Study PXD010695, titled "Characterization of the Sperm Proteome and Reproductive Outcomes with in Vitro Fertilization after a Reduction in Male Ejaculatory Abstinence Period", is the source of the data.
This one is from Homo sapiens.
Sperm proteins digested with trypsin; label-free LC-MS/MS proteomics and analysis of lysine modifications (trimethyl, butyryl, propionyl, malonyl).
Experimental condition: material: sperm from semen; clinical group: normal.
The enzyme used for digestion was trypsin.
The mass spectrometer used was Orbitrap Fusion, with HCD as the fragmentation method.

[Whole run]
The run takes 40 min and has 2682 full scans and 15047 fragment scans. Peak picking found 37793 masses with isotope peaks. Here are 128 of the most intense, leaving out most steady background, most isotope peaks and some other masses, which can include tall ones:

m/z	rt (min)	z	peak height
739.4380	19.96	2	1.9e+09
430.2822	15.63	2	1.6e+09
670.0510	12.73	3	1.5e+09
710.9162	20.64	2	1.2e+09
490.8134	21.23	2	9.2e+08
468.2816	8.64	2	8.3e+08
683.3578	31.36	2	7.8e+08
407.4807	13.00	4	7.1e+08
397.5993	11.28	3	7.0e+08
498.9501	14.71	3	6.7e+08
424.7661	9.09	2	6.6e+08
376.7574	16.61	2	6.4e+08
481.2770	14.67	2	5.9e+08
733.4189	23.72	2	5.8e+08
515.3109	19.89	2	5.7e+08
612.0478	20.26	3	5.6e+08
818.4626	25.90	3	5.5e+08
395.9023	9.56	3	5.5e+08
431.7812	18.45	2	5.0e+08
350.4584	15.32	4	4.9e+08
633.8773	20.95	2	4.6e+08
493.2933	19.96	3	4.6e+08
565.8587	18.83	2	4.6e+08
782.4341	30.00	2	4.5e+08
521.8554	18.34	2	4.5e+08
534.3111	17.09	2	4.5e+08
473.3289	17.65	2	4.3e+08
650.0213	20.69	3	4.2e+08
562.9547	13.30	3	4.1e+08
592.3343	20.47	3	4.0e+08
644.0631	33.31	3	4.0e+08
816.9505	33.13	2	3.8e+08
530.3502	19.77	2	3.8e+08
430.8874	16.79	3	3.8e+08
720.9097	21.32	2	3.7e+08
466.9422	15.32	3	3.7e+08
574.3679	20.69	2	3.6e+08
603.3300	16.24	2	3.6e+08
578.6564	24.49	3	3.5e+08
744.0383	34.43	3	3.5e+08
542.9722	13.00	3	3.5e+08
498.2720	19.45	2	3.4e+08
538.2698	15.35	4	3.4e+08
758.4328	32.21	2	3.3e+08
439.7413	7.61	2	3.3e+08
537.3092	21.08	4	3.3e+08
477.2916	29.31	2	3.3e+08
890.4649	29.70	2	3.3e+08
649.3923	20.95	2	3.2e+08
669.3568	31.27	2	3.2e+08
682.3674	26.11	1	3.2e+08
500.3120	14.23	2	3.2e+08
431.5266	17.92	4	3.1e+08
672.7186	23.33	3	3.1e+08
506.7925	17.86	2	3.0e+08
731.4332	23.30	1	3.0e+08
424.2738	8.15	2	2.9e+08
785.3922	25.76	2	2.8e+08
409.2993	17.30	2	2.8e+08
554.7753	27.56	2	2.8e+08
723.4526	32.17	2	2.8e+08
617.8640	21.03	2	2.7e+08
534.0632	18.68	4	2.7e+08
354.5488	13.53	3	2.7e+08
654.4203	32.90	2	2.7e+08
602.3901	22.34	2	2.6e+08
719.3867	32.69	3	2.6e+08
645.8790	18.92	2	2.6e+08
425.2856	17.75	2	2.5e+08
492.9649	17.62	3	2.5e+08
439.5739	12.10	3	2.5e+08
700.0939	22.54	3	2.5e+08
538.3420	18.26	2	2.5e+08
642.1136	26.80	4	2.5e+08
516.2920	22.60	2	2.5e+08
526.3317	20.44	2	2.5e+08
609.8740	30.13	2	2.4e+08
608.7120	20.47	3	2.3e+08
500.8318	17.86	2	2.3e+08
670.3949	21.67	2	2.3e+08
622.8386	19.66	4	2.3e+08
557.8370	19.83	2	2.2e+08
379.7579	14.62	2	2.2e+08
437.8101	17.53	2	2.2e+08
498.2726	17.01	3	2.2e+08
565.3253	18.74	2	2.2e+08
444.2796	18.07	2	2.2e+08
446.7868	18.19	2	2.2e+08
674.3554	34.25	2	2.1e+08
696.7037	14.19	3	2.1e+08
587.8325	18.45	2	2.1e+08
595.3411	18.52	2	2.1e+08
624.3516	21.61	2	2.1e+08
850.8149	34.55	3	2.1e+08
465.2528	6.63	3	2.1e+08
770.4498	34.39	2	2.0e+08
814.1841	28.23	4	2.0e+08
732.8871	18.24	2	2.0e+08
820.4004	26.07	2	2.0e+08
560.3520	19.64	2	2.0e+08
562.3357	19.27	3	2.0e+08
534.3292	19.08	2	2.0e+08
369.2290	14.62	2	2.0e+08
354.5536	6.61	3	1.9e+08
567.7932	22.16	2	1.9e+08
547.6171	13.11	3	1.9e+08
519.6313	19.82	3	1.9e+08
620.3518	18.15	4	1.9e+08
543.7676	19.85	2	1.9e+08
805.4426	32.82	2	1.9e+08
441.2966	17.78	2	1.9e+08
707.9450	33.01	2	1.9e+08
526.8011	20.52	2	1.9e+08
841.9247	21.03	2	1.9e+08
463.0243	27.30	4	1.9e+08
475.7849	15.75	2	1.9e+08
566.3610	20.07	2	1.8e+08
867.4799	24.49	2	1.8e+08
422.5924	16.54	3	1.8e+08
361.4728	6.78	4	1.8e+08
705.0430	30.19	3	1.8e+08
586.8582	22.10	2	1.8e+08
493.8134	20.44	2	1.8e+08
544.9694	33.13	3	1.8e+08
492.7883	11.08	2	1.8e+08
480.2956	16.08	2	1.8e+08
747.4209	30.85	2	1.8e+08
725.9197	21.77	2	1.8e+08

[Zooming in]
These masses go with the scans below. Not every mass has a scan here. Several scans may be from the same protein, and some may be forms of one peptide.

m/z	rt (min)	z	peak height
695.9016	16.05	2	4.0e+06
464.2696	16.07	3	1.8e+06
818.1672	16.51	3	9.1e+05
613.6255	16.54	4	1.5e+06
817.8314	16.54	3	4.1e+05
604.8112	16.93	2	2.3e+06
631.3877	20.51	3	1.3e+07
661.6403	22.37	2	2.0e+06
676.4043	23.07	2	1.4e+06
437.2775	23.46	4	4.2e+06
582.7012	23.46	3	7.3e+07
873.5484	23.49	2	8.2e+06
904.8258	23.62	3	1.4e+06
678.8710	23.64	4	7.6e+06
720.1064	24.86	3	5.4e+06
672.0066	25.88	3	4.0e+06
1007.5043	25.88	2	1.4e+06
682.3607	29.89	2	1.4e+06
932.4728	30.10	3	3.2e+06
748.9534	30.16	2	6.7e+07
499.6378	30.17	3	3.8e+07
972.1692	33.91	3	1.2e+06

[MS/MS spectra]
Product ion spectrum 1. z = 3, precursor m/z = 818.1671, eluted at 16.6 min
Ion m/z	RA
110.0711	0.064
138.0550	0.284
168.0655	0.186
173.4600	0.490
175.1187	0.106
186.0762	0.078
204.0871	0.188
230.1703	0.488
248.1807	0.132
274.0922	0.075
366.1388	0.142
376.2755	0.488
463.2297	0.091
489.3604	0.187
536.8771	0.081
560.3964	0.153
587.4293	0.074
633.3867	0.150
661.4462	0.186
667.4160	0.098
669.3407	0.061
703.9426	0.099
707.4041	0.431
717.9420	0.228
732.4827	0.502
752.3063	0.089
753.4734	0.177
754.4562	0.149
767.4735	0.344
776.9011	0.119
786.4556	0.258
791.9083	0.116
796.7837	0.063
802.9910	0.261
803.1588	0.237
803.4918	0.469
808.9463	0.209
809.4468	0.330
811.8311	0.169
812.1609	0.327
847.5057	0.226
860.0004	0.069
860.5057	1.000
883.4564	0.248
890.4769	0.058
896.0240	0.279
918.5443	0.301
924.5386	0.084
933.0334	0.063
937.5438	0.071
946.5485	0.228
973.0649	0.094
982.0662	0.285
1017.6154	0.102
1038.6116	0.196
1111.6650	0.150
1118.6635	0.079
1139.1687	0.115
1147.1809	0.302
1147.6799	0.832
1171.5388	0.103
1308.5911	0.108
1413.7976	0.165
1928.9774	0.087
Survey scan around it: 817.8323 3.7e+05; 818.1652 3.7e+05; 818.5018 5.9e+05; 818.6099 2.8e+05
Ranking:
#1 [TMT6plex]-K[TMT6plex]K[TMT6plex]QTC[Carbamidomethyl]TVADATAIK[TMT6plex] with an M+1 precursor (0.99)
Fragment matches: {"376.2755": "y1", "489.3604": "y2", "560.3964": "y3", "661.4462": "y4", "732.4827": "y5", "847.5057": "y6", "918.5443": "y7", "1017.6154": "y8", "1118.6635": "y9", "933.0334": "y13++", "587.4293": "b1", "536.8771": "b3++", "667.4160": "b5++", "717.9420": "b6++", "767.4735": "b7++", "802.9910": "b8++", "860.5057": "b9++", "896.0240": "b10++", "946.5485": "b11++", "982.0662": "b12++", "1038.6116": "b13++", "937.5438": "b11-H2O++", "973.0649": "b12-H2O++", "811.8311": "precursor-H2O+++", "812.1609": "precursor-NH3+++", "230.1703": "tag ion", "803.4918": "b8++ M+1"}

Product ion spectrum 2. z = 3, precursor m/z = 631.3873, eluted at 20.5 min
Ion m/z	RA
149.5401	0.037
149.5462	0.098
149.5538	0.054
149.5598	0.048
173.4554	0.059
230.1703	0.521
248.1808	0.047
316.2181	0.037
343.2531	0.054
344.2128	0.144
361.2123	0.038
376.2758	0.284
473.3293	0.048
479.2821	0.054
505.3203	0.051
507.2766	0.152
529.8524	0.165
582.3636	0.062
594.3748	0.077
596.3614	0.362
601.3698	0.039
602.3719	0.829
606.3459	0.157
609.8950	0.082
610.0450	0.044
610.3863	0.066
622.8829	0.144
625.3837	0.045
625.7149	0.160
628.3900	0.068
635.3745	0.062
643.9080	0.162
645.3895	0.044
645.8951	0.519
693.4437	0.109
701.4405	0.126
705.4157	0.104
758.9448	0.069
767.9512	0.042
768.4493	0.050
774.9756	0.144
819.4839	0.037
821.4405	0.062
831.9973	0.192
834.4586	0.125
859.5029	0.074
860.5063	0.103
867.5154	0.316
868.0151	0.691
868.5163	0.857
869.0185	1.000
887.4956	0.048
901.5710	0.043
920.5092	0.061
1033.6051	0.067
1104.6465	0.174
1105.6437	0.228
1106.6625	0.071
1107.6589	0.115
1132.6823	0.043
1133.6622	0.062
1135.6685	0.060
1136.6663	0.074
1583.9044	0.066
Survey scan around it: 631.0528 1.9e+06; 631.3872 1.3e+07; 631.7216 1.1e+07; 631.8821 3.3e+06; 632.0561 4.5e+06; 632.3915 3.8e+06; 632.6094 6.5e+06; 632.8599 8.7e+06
Ranking:
#1 [TMT6plex]-NYVVEK[TMT6plex]VPEK[TMT6plex] (0.99)
Fragment matches: {"376.2758": "y1", "505.3203": "y2", "602.3719": "y3", "701.4405": "y4", "529.8524": "y5++", "594.3748": "y6++", "643.9080": "y7++", "693.4437": "y8++", "774.9756": "y9++", "344.2128": "b1", "507.2766": "b2", "606.3459": "b3", "705.4157": "b4", "834.4586": "b5", "596.3614": "b6++", "645.8951": "b7++", "758.9448": "b9++", "316.2181": "a1", "479.2821": "a2", "625.3837": "precursor-H2O+++", "625.7149": "precursor-NH3+++", "230.1703": "tag ion"}

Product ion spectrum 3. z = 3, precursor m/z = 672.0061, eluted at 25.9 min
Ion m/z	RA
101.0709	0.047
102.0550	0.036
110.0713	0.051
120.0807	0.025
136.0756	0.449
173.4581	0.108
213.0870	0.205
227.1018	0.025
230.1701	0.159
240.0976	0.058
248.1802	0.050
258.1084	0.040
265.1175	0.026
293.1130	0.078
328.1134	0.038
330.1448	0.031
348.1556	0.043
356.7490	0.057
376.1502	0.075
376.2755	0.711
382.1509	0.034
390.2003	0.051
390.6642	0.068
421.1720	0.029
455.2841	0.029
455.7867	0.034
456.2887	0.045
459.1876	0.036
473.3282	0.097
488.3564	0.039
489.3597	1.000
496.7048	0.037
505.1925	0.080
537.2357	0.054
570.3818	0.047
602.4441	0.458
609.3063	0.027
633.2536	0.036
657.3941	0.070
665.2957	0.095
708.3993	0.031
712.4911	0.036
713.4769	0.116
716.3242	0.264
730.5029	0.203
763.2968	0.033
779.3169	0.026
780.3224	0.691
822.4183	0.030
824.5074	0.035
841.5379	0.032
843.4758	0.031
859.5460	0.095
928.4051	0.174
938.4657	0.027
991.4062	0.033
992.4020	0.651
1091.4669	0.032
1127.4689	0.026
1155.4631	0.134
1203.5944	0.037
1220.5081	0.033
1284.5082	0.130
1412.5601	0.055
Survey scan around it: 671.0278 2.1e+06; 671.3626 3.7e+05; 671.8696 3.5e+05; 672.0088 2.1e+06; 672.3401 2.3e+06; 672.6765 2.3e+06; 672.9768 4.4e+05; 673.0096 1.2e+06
Ranking:
#1 [TMT6plex]-C[Carbamidomethyl]M[Oxidation]QDPDYEQLLK[TMT6plex] (0.99)
Fragment matches: {"376.2755": "y1", "489.3597": "y2", "602.4441": "y3", "730.5029": "y4", "859.5460": "y5", "390.2003": "b1", "537.2357": "b2", "665.2957": "b3", "780.3224": "b4", "992.4020": "b6", "1155.4631": "b7", "1284.5082": "b8", "1412.5601": "b9", "712.4911": "y4-H2O", "713.4769": "y4-NH3", "841.5379": "y5-H2O", "716.3242": "b4-CH4SO", "763.2968": "b4-NH3", "928.4051": "b6-CH4SO", "1091.4669": "b7-CH4SO", "1220.5081": "b8-CH4SO", "1127.4689": "a7", "213.0870": "internal DP", "240.0976": "internal EQ-H2O", "258.1084": "internal EQ", "265.1175": "internal YE-CO", "293.1130": "internal YE", "328.1134": "internal DPD", "376.1502": "internal PDY", "421.1720": "internal YEQ", "505.1925": "internal PDYE", "633.2536": "internal PDYEQ", "101.0709": "imm. Q", "102.0550": "imm. E", "136.0756": "imm. Y", "230.1701": "tag ion"}

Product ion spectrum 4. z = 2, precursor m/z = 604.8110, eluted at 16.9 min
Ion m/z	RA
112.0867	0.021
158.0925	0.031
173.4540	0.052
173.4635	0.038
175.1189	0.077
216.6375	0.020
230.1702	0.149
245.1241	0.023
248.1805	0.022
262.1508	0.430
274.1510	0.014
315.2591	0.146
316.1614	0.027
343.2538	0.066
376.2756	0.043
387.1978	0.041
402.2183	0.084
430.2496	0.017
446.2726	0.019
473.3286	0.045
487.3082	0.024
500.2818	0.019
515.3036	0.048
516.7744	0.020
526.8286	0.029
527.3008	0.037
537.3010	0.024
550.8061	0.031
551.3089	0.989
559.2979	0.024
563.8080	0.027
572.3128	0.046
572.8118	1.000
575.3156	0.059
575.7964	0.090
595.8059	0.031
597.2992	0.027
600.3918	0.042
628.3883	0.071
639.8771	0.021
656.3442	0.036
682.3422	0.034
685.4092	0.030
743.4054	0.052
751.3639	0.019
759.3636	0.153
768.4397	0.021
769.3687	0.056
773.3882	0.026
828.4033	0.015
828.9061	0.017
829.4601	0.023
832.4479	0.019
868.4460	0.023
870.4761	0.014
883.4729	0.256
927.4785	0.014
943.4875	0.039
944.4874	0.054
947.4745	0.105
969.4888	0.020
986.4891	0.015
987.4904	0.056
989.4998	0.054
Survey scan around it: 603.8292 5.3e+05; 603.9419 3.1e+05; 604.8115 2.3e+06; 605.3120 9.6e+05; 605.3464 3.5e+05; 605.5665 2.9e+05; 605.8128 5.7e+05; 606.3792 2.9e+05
Ranking:
#1 [TMT6plex]-GDLIGM[Oxidation]DSR (0.99)
Fragment matches: {"175.1189": "y1", "262.1508": "y2", "402.2183": "b2", "515.3036": "b3", "628.3883": "b4", "685.4092": "b5", "832.4479": "b6", "947.4745": "b7", "158.0925": "y1-NH3", "245.1241": "y2-NH3", "743.4054": "y7-CH4SO", "883.4729": "b7-CH4SO", "487.3082": "a3", "600.3918": "a4", "572.8118": "precursor-CH4SO++", "595.8059": "precursor-H2O++", "112.0867": "imm. R-NH3", "230.1702": "tag ion"}

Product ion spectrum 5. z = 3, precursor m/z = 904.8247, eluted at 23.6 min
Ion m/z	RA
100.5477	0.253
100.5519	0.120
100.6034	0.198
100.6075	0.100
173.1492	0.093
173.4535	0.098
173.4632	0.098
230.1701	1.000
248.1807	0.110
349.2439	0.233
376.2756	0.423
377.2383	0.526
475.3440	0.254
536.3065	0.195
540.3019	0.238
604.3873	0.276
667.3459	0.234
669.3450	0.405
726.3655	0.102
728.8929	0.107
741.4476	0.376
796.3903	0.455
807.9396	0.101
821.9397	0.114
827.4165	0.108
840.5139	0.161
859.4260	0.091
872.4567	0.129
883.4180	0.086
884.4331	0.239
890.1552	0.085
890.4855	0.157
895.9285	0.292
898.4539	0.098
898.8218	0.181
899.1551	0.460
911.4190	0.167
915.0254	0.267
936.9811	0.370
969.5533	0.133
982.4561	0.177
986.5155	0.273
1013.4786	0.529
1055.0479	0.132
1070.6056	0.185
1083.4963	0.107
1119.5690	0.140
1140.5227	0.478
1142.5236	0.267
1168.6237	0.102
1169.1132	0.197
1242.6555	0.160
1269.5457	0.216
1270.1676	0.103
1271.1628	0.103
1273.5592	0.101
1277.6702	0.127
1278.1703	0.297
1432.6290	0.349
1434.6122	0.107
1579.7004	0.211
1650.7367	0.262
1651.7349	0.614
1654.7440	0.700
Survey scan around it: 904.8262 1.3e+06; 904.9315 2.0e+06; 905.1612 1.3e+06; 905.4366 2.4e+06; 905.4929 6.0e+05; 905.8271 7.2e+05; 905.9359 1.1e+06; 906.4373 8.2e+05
Ranking:
#1 [TMT6plex]-FTQYDK[TMT6plex]NTWTEVHEVK[TMT6plex] (0.99)
Fragment matches: {"376.2756": "y1", "475.3440": "y2", "604.3873": "y3", "741.4476": "y4", "840.5139": "y5", "969.5533": "y6", "1070.6056": "y7", "915.0254": "y11++", "1168.6237": "y15++", "377.2383": "b1", "884.4331": "b5", "728.8929": "b8++", "821.9397": "b9++", "872.4567": "b10++", "936.9811": "b11++", "986.5155": "b12++", "1055.0479": "b13++", "1119.5690": "b14++", "1169.1132": "b15++", "349.2439": "a1", "898.8218": "precursor-H2O+++", "899.1551": "precursor-NH3+++", "230.1701": "tag ion"}
Looks chimeric with: [TMT6plex]-FYEGTADEMC[Carbamidomethyl]K[TMT6plex] (2+, m/z 904.93): y2 536.3065, b2 540.3019, y3 667.3459, b3 669.3450, b4 726.3655, y4 796.3903, b5 827.4165, b6 898.4539, y5 911.4190, y6 982.4561, b7 1013.4786, y7 1083.4963, y8 1140.5227, b8 1142.5236, b9 1273.5592, y10 1432.6290

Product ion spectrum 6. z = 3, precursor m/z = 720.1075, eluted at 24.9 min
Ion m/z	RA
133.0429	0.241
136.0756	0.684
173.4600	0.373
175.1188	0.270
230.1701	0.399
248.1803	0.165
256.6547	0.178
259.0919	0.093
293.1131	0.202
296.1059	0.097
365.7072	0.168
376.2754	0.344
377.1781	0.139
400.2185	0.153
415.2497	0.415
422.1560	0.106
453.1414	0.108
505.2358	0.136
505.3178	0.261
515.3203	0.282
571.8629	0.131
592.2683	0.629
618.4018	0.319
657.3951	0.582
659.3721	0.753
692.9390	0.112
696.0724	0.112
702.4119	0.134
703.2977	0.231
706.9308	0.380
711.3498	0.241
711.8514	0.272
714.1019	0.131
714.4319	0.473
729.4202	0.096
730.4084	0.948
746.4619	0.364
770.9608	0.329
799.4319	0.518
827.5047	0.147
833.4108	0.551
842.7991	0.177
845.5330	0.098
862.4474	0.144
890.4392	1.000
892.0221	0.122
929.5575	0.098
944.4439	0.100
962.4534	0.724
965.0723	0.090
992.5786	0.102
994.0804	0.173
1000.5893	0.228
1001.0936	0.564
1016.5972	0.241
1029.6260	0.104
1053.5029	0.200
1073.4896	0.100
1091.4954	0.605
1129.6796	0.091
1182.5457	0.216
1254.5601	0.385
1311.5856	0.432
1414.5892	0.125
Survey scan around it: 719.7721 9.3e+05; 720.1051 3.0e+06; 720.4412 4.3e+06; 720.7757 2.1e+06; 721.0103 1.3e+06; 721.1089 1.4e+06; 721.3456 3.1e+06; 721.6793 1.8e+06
Ranking:
#1 [TMT6plex]-ALK[TMT6plex]EEIGNVQLEK[TMT6plex] (0.99)
Fragment matches: {"376.2754": "y1", "505.3178": "y2", "618.4018": "y3", "746.4619": "y4", "845.5330": "y5", "1016.5972": "y7", "1129.6796": "y8", "929.5575": "y12++", "1029.6260": "b5", "515.3203": "b5++", "571.8629": "b6++", "657.3951": "b8++", "706.9308": "b9++", "770.9608": "b10++", "827.5047": "b11++", "892.0221": "b12++", "714.1019": "precursor-H2O+++", "714.4319": "precursor-NH3+++", "230.1701": "tag ion"}

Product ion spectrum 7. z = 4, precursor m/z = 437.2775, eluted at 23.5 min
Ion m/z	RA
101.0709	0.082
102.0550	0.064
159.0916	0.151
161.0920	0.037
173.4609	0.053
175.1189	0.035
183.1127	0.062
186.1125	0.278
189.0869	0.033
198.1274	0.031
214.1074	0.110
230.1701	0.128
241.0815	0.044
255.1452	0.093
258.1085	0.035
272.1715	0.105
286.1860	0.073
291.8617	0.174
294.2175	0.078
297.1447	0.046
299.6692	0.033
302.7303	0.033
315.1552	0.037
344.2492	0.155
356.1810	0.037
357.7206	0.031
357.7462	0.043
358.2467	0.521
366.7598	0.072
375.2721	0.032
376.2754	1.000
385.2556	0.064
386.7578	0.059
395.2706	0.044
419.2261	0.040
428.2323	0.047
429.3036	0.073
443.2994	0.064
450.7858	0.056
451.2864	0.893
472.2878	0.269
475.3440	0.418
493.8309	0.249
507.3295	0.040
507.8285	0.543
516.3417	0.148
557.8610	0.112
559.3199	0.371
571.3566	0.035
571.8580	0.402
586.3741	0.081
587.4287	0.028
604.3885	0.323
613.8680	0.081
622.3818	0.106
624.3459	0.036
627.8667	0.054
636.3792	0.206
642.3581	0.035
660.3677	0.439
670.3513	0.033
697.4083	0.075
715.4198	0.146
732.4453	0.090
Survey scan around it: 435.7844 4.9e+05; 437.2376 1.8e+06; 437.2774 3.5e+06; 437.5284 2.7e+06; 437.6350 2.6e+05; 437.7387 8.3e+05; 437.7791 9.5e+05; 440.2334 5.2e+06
Ranking:
#1 [TMT6plex]-K[TMT6plex]QWLQEVK[TMT6plex] (0.99)
Fragment matches: {"376.2754": "y1", "475.3440": "y2", "604.3885": "y3", "732.4453": "y4", "587.4287": "b1", "294.2175": "b1++", "358.2467": "b2++", "451.2864": "b3++", "507.8285": "b4++", "571.8580": "b5++", "636.3792": "b6++", "586.3741": "y3-H2O", "715.4198": "y4-NH3", "357.7206": "y4-H2O++", "627.8667": "b6-NH3++", "258.1085": "internal QE", "428.2323": "internal QWL", "101.0709": "imm. Q", "102.0550": "imm. E", "159.0916": "imm. W", "230.1701": "tag ion"}

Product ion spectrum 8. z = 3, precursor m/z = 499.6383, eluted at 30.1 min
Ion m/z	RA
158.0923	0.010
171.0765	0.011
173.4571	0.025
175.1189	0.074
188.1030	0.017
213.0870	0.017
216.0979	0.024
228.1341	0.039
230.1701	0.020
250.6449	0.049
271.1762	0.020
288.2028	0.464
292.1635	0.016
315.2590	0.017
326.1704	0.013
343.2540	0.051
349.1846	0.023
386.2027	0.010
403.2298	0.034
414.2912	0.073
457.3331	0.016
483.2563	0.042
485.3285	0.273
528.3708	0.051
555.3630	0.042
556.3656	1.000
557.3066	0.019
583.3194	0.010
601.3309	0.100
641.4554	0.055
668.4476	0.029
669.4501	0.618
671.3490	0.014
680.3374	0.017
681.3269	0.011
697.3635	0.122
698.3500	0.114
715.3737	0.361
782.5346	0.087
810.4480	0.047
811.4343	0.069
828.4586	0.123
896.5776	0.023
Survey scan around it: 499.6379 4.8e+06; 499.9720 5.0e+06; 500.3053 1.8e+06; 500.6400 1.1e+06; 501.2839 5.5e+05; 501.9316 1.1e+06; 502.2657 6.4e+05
Ranking:
#1 [TMT6plex]-IAAAILNTPDLR (0.99)
Fragment matches: {"175.1189": "y1", "288.2028": "y2", "403.2298": "y3", "250.6449": "y4++", "601.3309": "y5", "715.3737": "y6", "828.4586": "y7", "343.2540": "b1", "414.2912": "b2", "485.3285": "b3", "556.3656": "b4", "669.4501": "b5", "782.5346": "b6", "896.5776": "b7", "158.0923": "y1-NH3", "271.1762": "y2-NH3", "386.2027": "y3-NH3", "483.2563": "y4-NH3", "583.3194": "y5-H2O", "292.1635": "y5-H2O++", "697.3635": "y6-H2O", "698.3500": "y6-NH3", "349.1846": "y6-H2O++", "810.4480": "y7-H2O", "811.4343": "y7-NH3", "315.2590": "a1", "457.3331": "a3", "528.3708": "a4", "641.4554": "a5", "188.1030": "internal NT-CO", "213.0870": "internal PD", "216.0979": "internal NT", "228.1341": "internal LN", "326.1704": "internal PDL", "230.1701": "tag ion"}

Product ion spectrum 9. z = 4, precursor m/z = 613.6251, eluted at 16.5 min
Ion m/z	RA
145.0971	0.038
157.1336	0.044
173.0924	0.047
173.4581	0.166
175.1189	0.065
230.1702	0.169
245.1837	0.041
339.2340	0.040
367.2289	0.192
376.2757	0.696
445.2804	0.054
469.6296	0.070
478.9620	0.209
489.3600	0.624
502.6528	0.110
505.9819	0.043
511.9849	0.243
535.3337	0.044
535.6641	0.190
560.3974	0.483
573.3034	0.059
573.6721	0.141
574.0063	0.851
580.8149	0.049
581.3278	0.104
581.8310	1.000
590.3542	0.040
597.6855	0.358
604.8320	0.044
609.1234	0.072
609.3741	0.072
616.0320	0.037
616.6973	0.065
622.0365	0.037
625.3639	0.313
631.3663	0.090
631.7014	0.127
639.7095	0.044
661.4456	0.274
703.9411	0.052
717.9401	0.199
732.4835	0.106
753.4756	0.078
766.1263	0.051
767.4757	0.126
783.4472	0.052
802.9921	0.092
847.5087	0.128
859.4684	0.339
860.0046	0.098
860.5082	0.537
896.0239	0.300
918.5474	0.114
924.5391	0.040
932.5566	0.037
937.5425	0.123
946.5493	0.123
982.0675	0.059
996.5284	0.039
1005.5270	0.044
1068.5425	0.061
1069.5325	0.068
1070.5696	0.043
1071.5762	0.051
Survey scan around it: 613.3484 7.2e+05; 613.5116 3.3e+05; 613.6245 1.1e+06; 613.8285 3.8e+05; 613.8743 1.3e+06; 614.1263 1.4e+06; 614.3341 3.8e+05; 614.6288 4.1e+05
Ranking:
#1 [TMT6plex]-K[TMT6plex]K[TMT6plex]QTC[Carbamidomethyl]TVADATAIK[TMT6plex] (0.99)
Fragment matches: {"376.2757": "y1", "489.3600": "y2", "245.1837": "y2++", "560.3974": "y3", "661.4456": "y4", "732.4835": "y5", "847.5087": "y6", "918.5474": "y7", "445.2804": "b5+++", "717.9401": "b6++", "478.9620": "b6+++", "767.4757": "b7++", "511.9849": "b7+++", "802.9921": "b8++", "535.6641": "b8+++", "860.5082": "b9++", "574.0063": "b9+++", "896.0239": "b10++", "597.6855": "b10+++", "946.5493": "b11++", "631.3663": "b11+++", "982.0675": "b12++", "937.5425": "b11-H2O++", "609.1234": "precursor-H2O++++", "609.3741": "precursor-NH3++++", "145.0971": "internal AT-CO", "173.0924": "internal AT", "230.1702": "tag ion", "631.7014": "b11+++ M+1"}

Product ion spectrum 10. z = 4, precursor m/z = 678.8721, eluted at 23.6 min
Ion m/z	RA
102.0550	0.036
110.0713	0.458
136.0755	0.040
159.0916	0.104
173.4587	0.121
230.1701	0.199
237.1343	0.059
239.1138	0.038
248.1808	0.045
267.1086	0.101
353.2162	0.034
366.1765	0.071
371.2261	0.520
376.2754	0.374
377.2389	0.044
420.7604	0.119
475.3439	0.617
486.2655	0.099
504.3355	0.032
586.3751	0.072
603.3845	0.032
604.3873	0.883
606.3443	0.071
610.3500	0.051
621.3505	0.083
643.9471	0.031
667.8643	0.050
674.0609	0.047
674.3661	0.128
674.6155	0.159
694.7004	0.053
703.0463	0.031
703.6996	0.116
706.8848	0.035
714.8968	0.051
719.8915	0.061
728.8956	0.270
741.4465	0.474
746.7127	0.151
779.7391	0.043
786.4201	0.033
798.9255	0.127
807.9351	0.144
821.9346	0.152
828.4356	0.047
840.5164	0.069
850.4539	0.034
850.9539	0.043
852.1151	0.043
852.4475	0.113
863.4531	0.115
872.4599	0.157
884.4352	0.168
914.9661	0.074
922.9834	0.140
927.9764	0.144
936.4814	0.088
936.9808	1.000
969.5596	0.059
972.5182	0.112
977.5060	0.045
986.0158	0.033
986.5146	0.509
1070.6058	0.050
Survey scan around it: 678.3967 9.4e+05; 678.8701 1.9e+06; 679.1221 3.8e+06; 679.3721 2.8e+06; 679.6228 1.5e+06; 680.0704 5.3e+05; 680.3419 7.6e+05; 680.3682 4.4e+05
Same neutral mass as scan 5, at another charge and at about the same time. Shared peaks include scan 5's b12++, y1, y2, y3, y4, y5, y6 and y7.
Ranking:
#1 [TMT6plex]-FTQYDK[TMT6plex]NTWTEVHEVK[TMT6plex] (0.99)
Fragment matches: {"376.2754": "y1", "475.3439": "y2", "604.3873": "y3", "741.4465": "y4", "371.2261": "y4++", "840.5164": "y5", "420.7604": "y5++", "969.5596": "y6", "1070.6058": "y7", "610.3500": "y11+++", "703.0463": "y13+++", "377.2389": "b1", "606.3443": "b3", "884.4352": "b5", "621.3505": "b6++", "728.8956": "b8++", "821.9346": "b9++", "872.4599": "b10++", "936.9808": "b11++", "986.5146": "b12++", "703.6996": "b13+++", "746.7127": "b14+++", "779.7391": "b15+++", "586.3751": "y3-H2O", "719.8915": "b8-H2O++", "863.4531": "b10-H2O++", "927.9764": "b11-H2O++", "977.5060": "b12-H2O++", "674.3661": "precursor-H2O++++", "674.6155": "precursor-NH3++++", "237.1343": "internal VH", "239.1138": "internal HE-CO", "267.1086": "internal HE", "366.1765": "internal EVH", "102.0550": "imm. E", "110.0713": "imm. H", "136.0755": "imm. Y", "159.0916": "imm. W", "230.1701": "tag ion"}

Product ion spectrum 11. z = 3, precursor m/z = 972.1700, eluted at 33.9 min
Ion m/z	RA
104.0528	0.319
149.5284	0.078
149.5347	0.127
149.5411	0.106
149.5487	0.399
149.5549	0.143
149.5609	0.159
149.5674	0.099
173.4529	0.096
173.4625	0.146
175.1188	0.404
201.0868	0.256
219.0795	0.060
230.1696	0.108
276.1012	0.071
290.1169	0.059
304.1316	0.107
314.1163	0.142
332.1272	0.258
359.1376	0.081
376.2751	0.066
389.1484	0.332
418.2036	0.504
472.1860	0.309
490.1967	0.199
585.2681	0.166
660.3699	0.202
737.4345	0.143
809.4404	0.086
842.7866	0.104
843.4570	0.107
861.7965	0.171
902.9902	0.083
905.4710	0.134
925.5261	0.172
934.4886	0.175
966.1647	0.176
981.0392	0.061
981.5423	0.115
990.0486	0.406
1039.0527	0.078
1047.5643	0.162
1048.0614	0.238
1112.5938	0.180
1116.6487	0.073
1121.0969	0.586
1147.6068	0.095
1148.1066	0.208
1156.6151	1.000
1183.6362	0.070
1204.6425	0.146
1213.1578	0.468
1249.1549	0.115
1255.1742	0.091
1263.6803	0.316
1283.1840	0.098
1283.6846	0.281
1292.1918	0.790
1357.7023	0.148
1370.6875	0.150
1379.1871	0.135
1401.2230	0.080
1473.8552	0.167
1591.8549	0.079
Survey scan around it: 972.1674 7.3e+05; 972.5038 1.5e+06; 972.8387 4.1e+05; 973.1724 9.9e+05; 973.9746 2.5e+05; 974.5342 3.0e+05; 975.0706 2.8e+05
Ranking:
#1 [Acetyl]-ASMGTLAFDEYGRPFLIIK[TMT6plex]DQDR (0.99)
Fragment matches: {"175.1188": "y1", "418.2036": "y3", "1116.6487": "y7", "1473.8552": "y10", "737.4345": "y10++", "925.5261": "y13++", "990.0486": "y14++", "1047.5643": "y15++", "1121.0969": "y16++", "1156.6151": "y17++", "1213.1578": "y18++", "1263.6803": "y19++", "1292.1918": "y20++", "861.7965": "y20+++", "1357.7023": "y21++", "905.4710": "y21+++", "1401.2230": "y22++", "934.4886": "y22+++", "201.0868": "b2", "332.1272": "b3", "389.1484": "b4", "490.1967": "b5", "1249.1549": "b20++", "1370.6875": "b22++", "981.0392": "y14-H2O++", "981.5423": "y14-NH3++", "1039.0527": "y15-NH3++", "1147.6068": "y17-H2O++", "1148.1066": "y17-NH3++", "1204.6425": "y18-NH3++", "1255.1742": "y19-NH3++", "1283.1840": "y20-H2O++", "1283.6846": "y20-NH3++", "314.1163": "b3-H2O", "472.1860": "b5-H2O", "585.2681": "b6-H2O", "304.1316": "a3", "966.1647": "precursor-H2O+++", "219.0795": "internal SM", "276.1012": "internal SMG", "290.1169": "internal MGT", "104.0528": "imm. M", "230.1696": "tag ion", "1048.0614": "y15++ M+1"}

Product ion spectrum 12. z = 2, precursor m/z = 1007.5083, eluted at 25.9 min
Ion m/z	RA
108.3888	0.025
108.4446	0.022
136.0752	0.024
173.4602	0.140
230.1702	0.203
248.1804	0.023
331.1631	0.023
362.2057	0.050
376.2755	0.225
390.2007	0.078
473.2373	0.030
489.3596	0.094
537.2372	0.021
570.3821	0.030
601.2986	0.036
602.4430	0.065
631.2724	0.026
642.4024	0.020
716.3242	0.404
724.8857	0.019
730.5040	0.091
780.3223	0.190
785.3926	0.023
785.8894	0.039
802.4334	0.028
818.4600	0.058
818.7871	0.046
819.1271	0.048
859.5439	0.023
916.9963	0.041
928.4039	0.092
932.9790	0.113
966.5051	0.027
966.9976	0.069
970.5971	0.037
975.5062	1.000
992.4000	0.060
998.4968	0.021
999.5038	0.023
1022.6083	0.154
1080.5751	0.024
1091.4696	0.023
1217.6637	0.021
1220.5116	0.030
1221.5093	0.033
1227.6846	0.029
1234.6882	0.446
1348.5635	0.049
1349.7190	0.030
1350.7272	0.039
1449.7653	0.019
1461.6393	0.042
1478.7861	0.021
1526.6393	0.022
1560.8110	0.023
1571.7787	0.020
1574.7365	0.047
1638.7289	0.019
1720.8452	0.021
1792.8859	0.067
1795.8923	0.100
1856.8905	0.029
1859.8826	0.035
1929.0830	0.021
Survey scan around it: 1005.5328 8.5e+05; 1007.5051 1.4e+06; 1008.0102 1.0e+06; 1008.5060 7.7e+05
Same neutral mass as scan 3, at another charge and at about the same time. The peaks in common include scan 3's b2, b4, b6, y1, y2, y3, y4 and y5.
Ranking:
#1 [TMT6plex]-C[Carbamidomethyl]M[Oxidation]QDPDYEQLLK[TMT6plex] (0.99)
Fragment matches: {"376.2755": "y1", "489.3596": "y2", "602.4430": "y3", "730.5040": "y4", "859.5439": "y5", "1022.6083": "y6", "1234.6882": "y8", "1349.7190": "y9", "390.2007": "b1", "537.2372": "b2", "780.3223": "b4", "992.4000": "b6", "1638.7289": "b11", "1217.6637": "y8-NH3", "1560.8110": "y11-CH4SO", "473.2373": "b2-CH4SO", "601.2986": "b3-CH4SO", "716.3242": "b4-CH4SO", "928.4039": "b6-CH4SO", "1091.4696": "b7-CH4SO", "1220.5116": "b8-CH4SO", "1348.5635": "b9-CH4SO", "1574.7365": "b11-CH4SO", "362.2057": "a1", "975.5062": "precursor-CH4SO++", "998.4968": "precursor-H2O++", "136.0752": "imm. Y", "230.1702": "tag ion", "1221.5093": "b8-CH4SO M+1", "1350.7272": "y9 M+1"}

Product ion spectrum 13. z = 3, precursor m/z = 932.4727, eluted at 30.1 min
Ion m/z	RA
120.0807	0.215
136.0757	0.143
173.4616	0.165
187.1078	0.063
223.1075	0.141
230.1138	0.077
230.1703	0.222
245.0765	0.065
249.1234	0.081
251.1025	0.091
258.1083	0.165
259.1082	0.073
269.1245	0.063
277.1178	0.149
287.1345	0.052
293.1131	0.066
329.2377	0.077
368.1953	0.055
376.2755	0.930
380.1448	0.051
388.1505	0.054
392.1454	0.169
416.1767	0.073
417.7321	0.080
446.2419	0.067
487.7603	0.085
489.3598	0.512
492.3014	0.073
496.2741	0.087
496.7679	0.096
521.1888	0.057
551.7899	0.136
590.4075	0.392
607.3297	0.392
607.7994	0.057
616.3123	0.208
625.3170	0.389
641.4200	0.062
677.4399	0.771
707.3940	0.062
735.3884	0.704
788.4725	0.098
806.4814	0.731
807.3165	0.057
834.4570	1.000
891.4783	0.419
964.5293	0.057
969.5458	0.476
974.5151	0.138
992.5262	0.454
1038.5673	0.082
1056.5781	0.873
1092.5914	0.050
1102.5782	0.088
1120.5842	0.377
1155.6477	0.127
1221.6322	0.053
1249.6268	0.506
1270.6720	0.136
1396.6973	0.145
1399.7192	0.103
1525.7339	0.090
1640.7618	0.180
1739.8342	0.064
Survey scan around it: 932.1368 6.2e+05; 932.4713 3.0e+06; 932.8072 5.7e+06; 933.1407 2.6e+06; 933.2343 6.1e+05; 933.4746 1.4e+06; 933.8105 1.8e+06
Ranking:
#1 [TMT6plex]-VYDQVGTQEFEDVSYESTLK[TMT6plex] (0.99)
Fragment matches: {"376.2755": "y1", "489.3598": "y2", "590.4075": "y3", "677.4399": "y4", "806.4814": "y5", "969.5458": "y6", "1056.5781": "y7", "1155.6477": "y8", "1270.6720": "y9", "1399.7192": "y10", "329.2377": "b1", "492.3014": "b2", "607.3297": "b3", "735.3884": "b4", "834.4570": "b5", "891.4783": "b6", "992.5262": "b7", "1120.5842": "b8", "1249.6268": "b9", "1396.6973": "b10", "1525.7339": "b11", "1640.7618": "b12", "1739.8342": "b13", "788.4725": "y5-H2O", "1038.5673": "y7-H2O", "974.5151": "b7-H2O", "1102.5782": "b8-H2O", "707.3940": "a4", "964.5293": "a7", "1092.5914": "a8", "1221.6322": "a9", "187.1078": "internal VS", "223.1075": "internal SY-CO", "230.1138": "internal TQ", "245.0765": "internal ED", "249.1234": "internal EF-CO", "251.1025": "internal SY", "258.1083": "internal QE", "259.1082": "internal EF-H2O", "269.1245": "internal GTQ-H2O", "277.1178": "internal EF", "287.1345": "internal GTQ", "293.1131": "internal YE", "380.1448": "internal SYE", "392.1454": "internal FED", "416.1767": "internal GTQE", "521.1888": "internal EFED", "120.0807": "imm. F", "136.0757": "imm. Y", "230.1703": "tag ion"}

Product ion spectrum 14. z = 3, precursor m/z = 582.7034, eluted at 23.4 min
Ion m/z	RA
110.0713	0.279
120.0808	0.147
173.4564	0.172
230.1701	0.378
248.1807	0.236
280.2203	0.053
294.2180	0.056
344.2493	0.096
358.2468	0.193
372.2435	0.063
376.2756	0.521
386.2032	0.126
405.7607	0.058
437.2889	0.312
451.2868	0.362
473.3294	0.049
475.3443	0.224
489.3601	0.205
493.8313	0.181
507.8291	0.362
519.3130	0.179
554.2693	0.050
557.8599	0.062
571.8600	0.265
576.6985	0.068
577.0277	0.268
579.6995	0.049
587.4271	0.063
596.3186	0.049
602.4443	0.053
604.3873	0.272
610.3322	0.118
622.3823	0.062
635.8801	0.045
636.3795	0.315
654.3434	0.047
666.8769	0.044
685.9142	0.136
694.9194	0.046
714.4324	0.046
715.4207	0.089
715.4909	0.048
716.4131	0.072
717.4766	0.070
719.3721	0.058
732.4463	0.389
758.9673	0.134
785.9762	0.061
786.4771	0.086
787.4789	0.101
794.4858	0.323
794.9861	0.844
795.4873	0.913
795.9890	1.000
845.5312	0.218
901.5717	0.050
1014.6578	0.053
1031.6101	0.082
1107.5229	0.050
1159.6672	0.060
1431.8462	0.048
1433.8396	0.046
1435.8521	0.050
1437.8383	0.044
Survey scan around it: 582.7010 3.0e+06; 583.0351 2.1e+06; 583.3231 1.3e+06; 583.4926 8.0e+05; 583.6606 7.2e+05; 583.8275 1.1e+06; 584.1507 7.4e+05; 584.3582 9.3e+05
The same neutral mass as scan 7, at another charge and at about the same time. Recurring here: scan 7's b3++, b4++, b5++, b6++, y1, y2, y3 and y4.
Ranking:
#1 [TMT6plex]-K[TMT6plex]QWLQEVK[TMT6plex] (0.99)
Fragment matches: {"376.2756": "y1", "475.3443": "y2", "604.3873": "y3", "732.4463": "y4", "845.5312": "y5", "1031.6101": "y6", "1159.6672": "y7", "587.4271": "b1", "294.2180": "b1++", "715.4909": "b2", "358.2468": "b2++", "901.5717": "b3", "451.2868": "b3++", "1014.6578": "b4", "507.8291": "b4++", "571.8600": "b5++", "636.3795": "b6++", "685.9142": "b7++", "714.4324": "y4-H2O", "715.4207": "y4-NH3", "576.6985": "precursor-H2O+++", "577.0277": "precursor-NH3+++", "230.1701": "tag ion"}

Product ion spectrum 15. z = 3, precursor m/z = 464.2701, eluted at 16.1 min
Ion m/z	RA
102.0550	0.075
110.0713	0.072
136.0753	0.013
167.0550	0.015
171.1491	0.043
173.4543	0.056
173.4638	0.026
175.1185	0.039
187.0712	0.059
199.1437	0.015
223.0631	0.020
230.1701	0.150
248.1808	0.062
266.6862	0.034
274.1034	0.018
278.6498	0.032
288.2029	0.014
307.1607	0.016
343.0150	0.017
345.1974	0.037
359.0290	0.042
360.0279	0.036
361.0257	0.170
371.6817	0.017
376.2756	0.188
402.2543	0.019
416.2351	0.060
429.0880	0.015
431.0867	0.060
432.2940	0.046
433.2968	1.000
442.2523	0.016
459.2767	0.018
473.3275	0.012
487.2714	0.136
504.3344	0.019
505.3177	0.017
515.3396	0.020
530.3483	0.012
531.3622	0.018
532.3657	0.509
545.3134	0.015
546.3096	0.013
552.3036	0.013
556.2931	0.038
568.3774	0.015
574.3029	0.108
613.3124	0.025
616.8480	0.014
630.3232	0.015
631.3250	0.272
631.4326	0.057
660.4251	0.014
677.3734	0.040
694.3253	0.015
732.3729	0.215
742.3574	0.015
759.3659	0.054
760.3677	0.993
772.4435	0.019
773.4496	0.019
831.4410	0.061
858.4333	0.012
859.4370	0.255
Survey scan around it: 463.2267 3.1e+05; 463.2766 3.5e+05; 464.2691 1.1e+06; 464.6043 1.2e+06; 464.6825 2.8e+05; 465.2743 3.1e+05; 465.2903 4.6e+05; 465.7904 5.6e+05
Ranking:
#1 [TMT6plex]-DAASGEVVGK[TMT6plex] (0.99)
Fragment matches: {"376.2756": "y1", "433.2968": "y2", "532.3657": "y3", "266.6862": "y3++", "631.4326": "y4", "345.1974": "b1", "416.2351": "b2", "487.2714": "b3", "574.3029": "b4", "631.3250": "b5", "760.3677": "b6", "859.4370": "b7", "515.3396": "y3-NH3", "556.2931": "b4-H2O", "613.3124": "b5-H2O", "742.3574": "b6-H2O", "459.2767": "a3", "546.3096": "a4", "732.3729": "a6", "831.4410": "a7", "171.1491": "internal VV-CO", "187.0712": "internal GE", "199.1437": "internal VV", "274.1034": "internal SGE", "102.0550": "imm. E", "230.1701": "tag ion"}

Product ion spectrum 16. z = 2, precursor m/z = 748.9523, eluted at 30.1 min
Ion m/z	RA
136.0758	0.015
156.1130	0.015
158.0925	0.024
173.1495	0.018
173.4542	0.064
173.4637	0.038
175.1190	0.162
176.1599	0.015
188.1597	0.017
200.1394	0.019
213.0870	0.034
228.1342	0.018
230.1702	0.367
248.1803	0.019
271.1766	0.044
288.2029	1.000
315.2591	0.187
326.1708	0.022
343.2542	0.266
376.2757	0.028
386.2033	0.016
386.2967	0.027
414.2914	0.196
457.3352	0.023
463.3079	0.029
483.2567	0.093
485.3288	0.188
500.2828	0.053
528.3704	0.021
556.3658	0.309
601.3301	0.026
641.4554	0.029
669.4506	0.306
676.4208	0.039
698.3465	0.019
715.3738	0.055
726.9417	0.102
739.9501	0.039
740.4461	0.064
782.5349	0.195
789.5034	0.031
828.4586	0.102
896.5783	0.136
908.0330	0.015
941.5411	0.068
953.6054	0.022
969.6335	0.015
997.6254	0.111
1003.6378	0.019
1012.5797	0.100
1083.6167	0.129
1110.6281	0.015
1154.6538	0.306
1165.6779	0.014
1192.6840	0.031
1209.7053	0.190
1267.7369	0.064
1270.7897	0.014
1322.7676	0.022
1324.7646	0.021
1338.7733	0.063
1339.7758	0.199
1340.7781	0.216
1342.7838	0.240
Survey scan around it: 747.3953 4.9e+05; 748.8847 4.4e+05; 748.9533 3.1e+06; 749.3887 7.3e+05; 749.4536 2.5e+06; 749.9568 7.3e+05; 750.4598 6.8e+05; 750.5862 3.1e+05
Same neutral mass as scan 8, in a different charge state and at about the same time. Shared peaks include scan 8's b5, b6, b7, y1, y2, y5, y6 and y7.
Ranking:
#1 [TMT6plex]-IAAAILNTPDLR (0.99)
Fragment matches: {"175.1190": "y1", "288.2029": "y2", "500.2828": "y4", "601.3301": "y5", "715.3738": "y6", "828.4586": "y7", "941.5411": "y8", "1012.5797": "y9", "1083.6167": "y10", "1154.6538": "y11", "343.2542": "b1", "414.2914": "b2", "485.3288": "b3", "556.3658": "b4", "669.4506": "b5", "782.5349": "b6", "896.5783": "b7", "997.6254": "b8", "1209.7053": "b10", "158.0925": "y1-NH3", "271.1766": "y2-NH3", "386.2033": "y3-NH3", "483.2567": "y4-NH3", "698.3465": "y6-NH3", "1192.6840": "b10-NH3", "315.2591": "a1", "386.2967": "a2", "457.3352": "a3", "528.3704": "a4", "641.4554": "a5", "969.6335": "a8", "739.9501": "precursor-H2O++", "740.4461": "precursor-NH3++", "200.1394": "internal LN-CO", "213.0870": "internal PD", "228.1342": "internal LN", "326.1708": "internal PDL", "230.1702": "tag ion"}

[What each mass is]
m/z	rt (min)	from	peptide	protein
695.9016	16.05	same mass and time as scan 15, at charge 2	[TMT6plex]-DAASGEVVGK[TMT6plex]	THOP1
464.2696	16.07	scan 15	[TMT6plex]-DAASGEVVGK[TMT6plex]	THOP1
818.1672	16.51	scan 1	[TMT6plex]-K[TMT6plex]K[TMT6plex]QTC[Carbamidomethyl]TVADATAIK[TMT6plex] with an M+1 precursor	EFCAB3
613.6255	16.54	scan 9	[TMT6plex]-K[TMT6plex]K[TMT6plex]QTC[Carbamidomethyl]TVADATAIK[TMT6plex]	EFCAB3
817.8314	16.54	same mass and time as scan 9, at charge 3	[TMT6plex]-K[TMT6plex]K[TMT6plex]QTC[Carbamidomethyl]TVADATAIK[TMT6plex]	EFCAB3
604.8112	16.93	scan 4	[TMT6plex]-GDLIGM[Oxidation]DSR	EFCAB3
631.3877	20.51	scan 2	[TMT6plex]-NYVVEK[TMT6plex]VPEK[TMT6plex]	IL4I1
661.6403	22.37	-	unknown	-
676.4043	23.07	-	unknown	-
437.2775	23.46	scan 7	[TMT6plex]-K[TMT6plex]QWLQEVK[TMT6plex]	GOT2
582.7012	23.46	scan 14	[TMT6plex]-K[TMT6plex]QWLQEVK[TMT6plex]	GOT2
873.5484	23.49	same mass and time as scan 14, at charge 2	[TMT6plex]-K[TMT6plex]QWLQEVK[TMT6plex]	GOT2
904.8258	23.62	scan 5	[TMT6plex]-FTQYDK[TMT6plex]NTWTEVHEVK[TMT6plex]	IL4I1
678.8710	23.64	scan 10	[TMT6plex]-FTQYDK[TMT6plex]NTWTEVHEVK[TMT6plex]	IL4I1
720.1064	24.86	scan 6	[TMT6plex]-ALK[TMT6plex]EEIGNVQLEK[TMT6plex]	KTN1
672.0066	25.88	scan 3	[TMT6plex]-C[Carbamidomethyl]M[Oxidation]QDPDYEQLLK[TMT6plex]	IL4I1
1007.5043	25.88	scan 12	[TMT6plex]-C[Carbamidomethyl]M[Oxidation]QDPDYEQLLK[TMT6plex]	IL4I1
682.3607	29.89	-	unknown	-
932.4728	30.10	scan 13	[TMT6plex]-VYDQVGTQEFEDVSYESTLK[TMT6plex]	THOP1
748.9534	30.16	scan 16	[TMT6plex]-IAAAILNTPDLR	GOT2
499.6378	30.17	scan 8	[TMT6plex]-IAAAILNTPDLR	GOT2
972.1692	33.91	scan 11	[Acetyl]-ASMGTLAFDEYGRPFLIIK[TMT6plex]DQDR	CCT5

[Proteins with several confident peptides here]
- Scans 1, 4 and 9: 2 peptides of EF-hand calcium-binding domain-containing protein 3 (EFCAB3, Q8N7B9). These scans cover residues 315-328 and 359-367 of its 438 residues.
- Scans 2, 3, 5, 10 and 12: 3 peptides of L-amino-acid oxidase (IL4I1, Q96RQ9). These scans cover residues 36-47, 138-153 and 156-165 of its 567 residues.
- Scans 7, 8, 14 and 16: 2 peptides of Aspartate aminotransferase, mitochondrial (GOT2, P00505). These scans cover residues 326-345 of its 430 residues.
- Scans 13 and 15: 2 peptides of Thimet oligopeptidase (THOP1, P52888). These scans cover residues 47-66 and 401-410 of its 689 residues.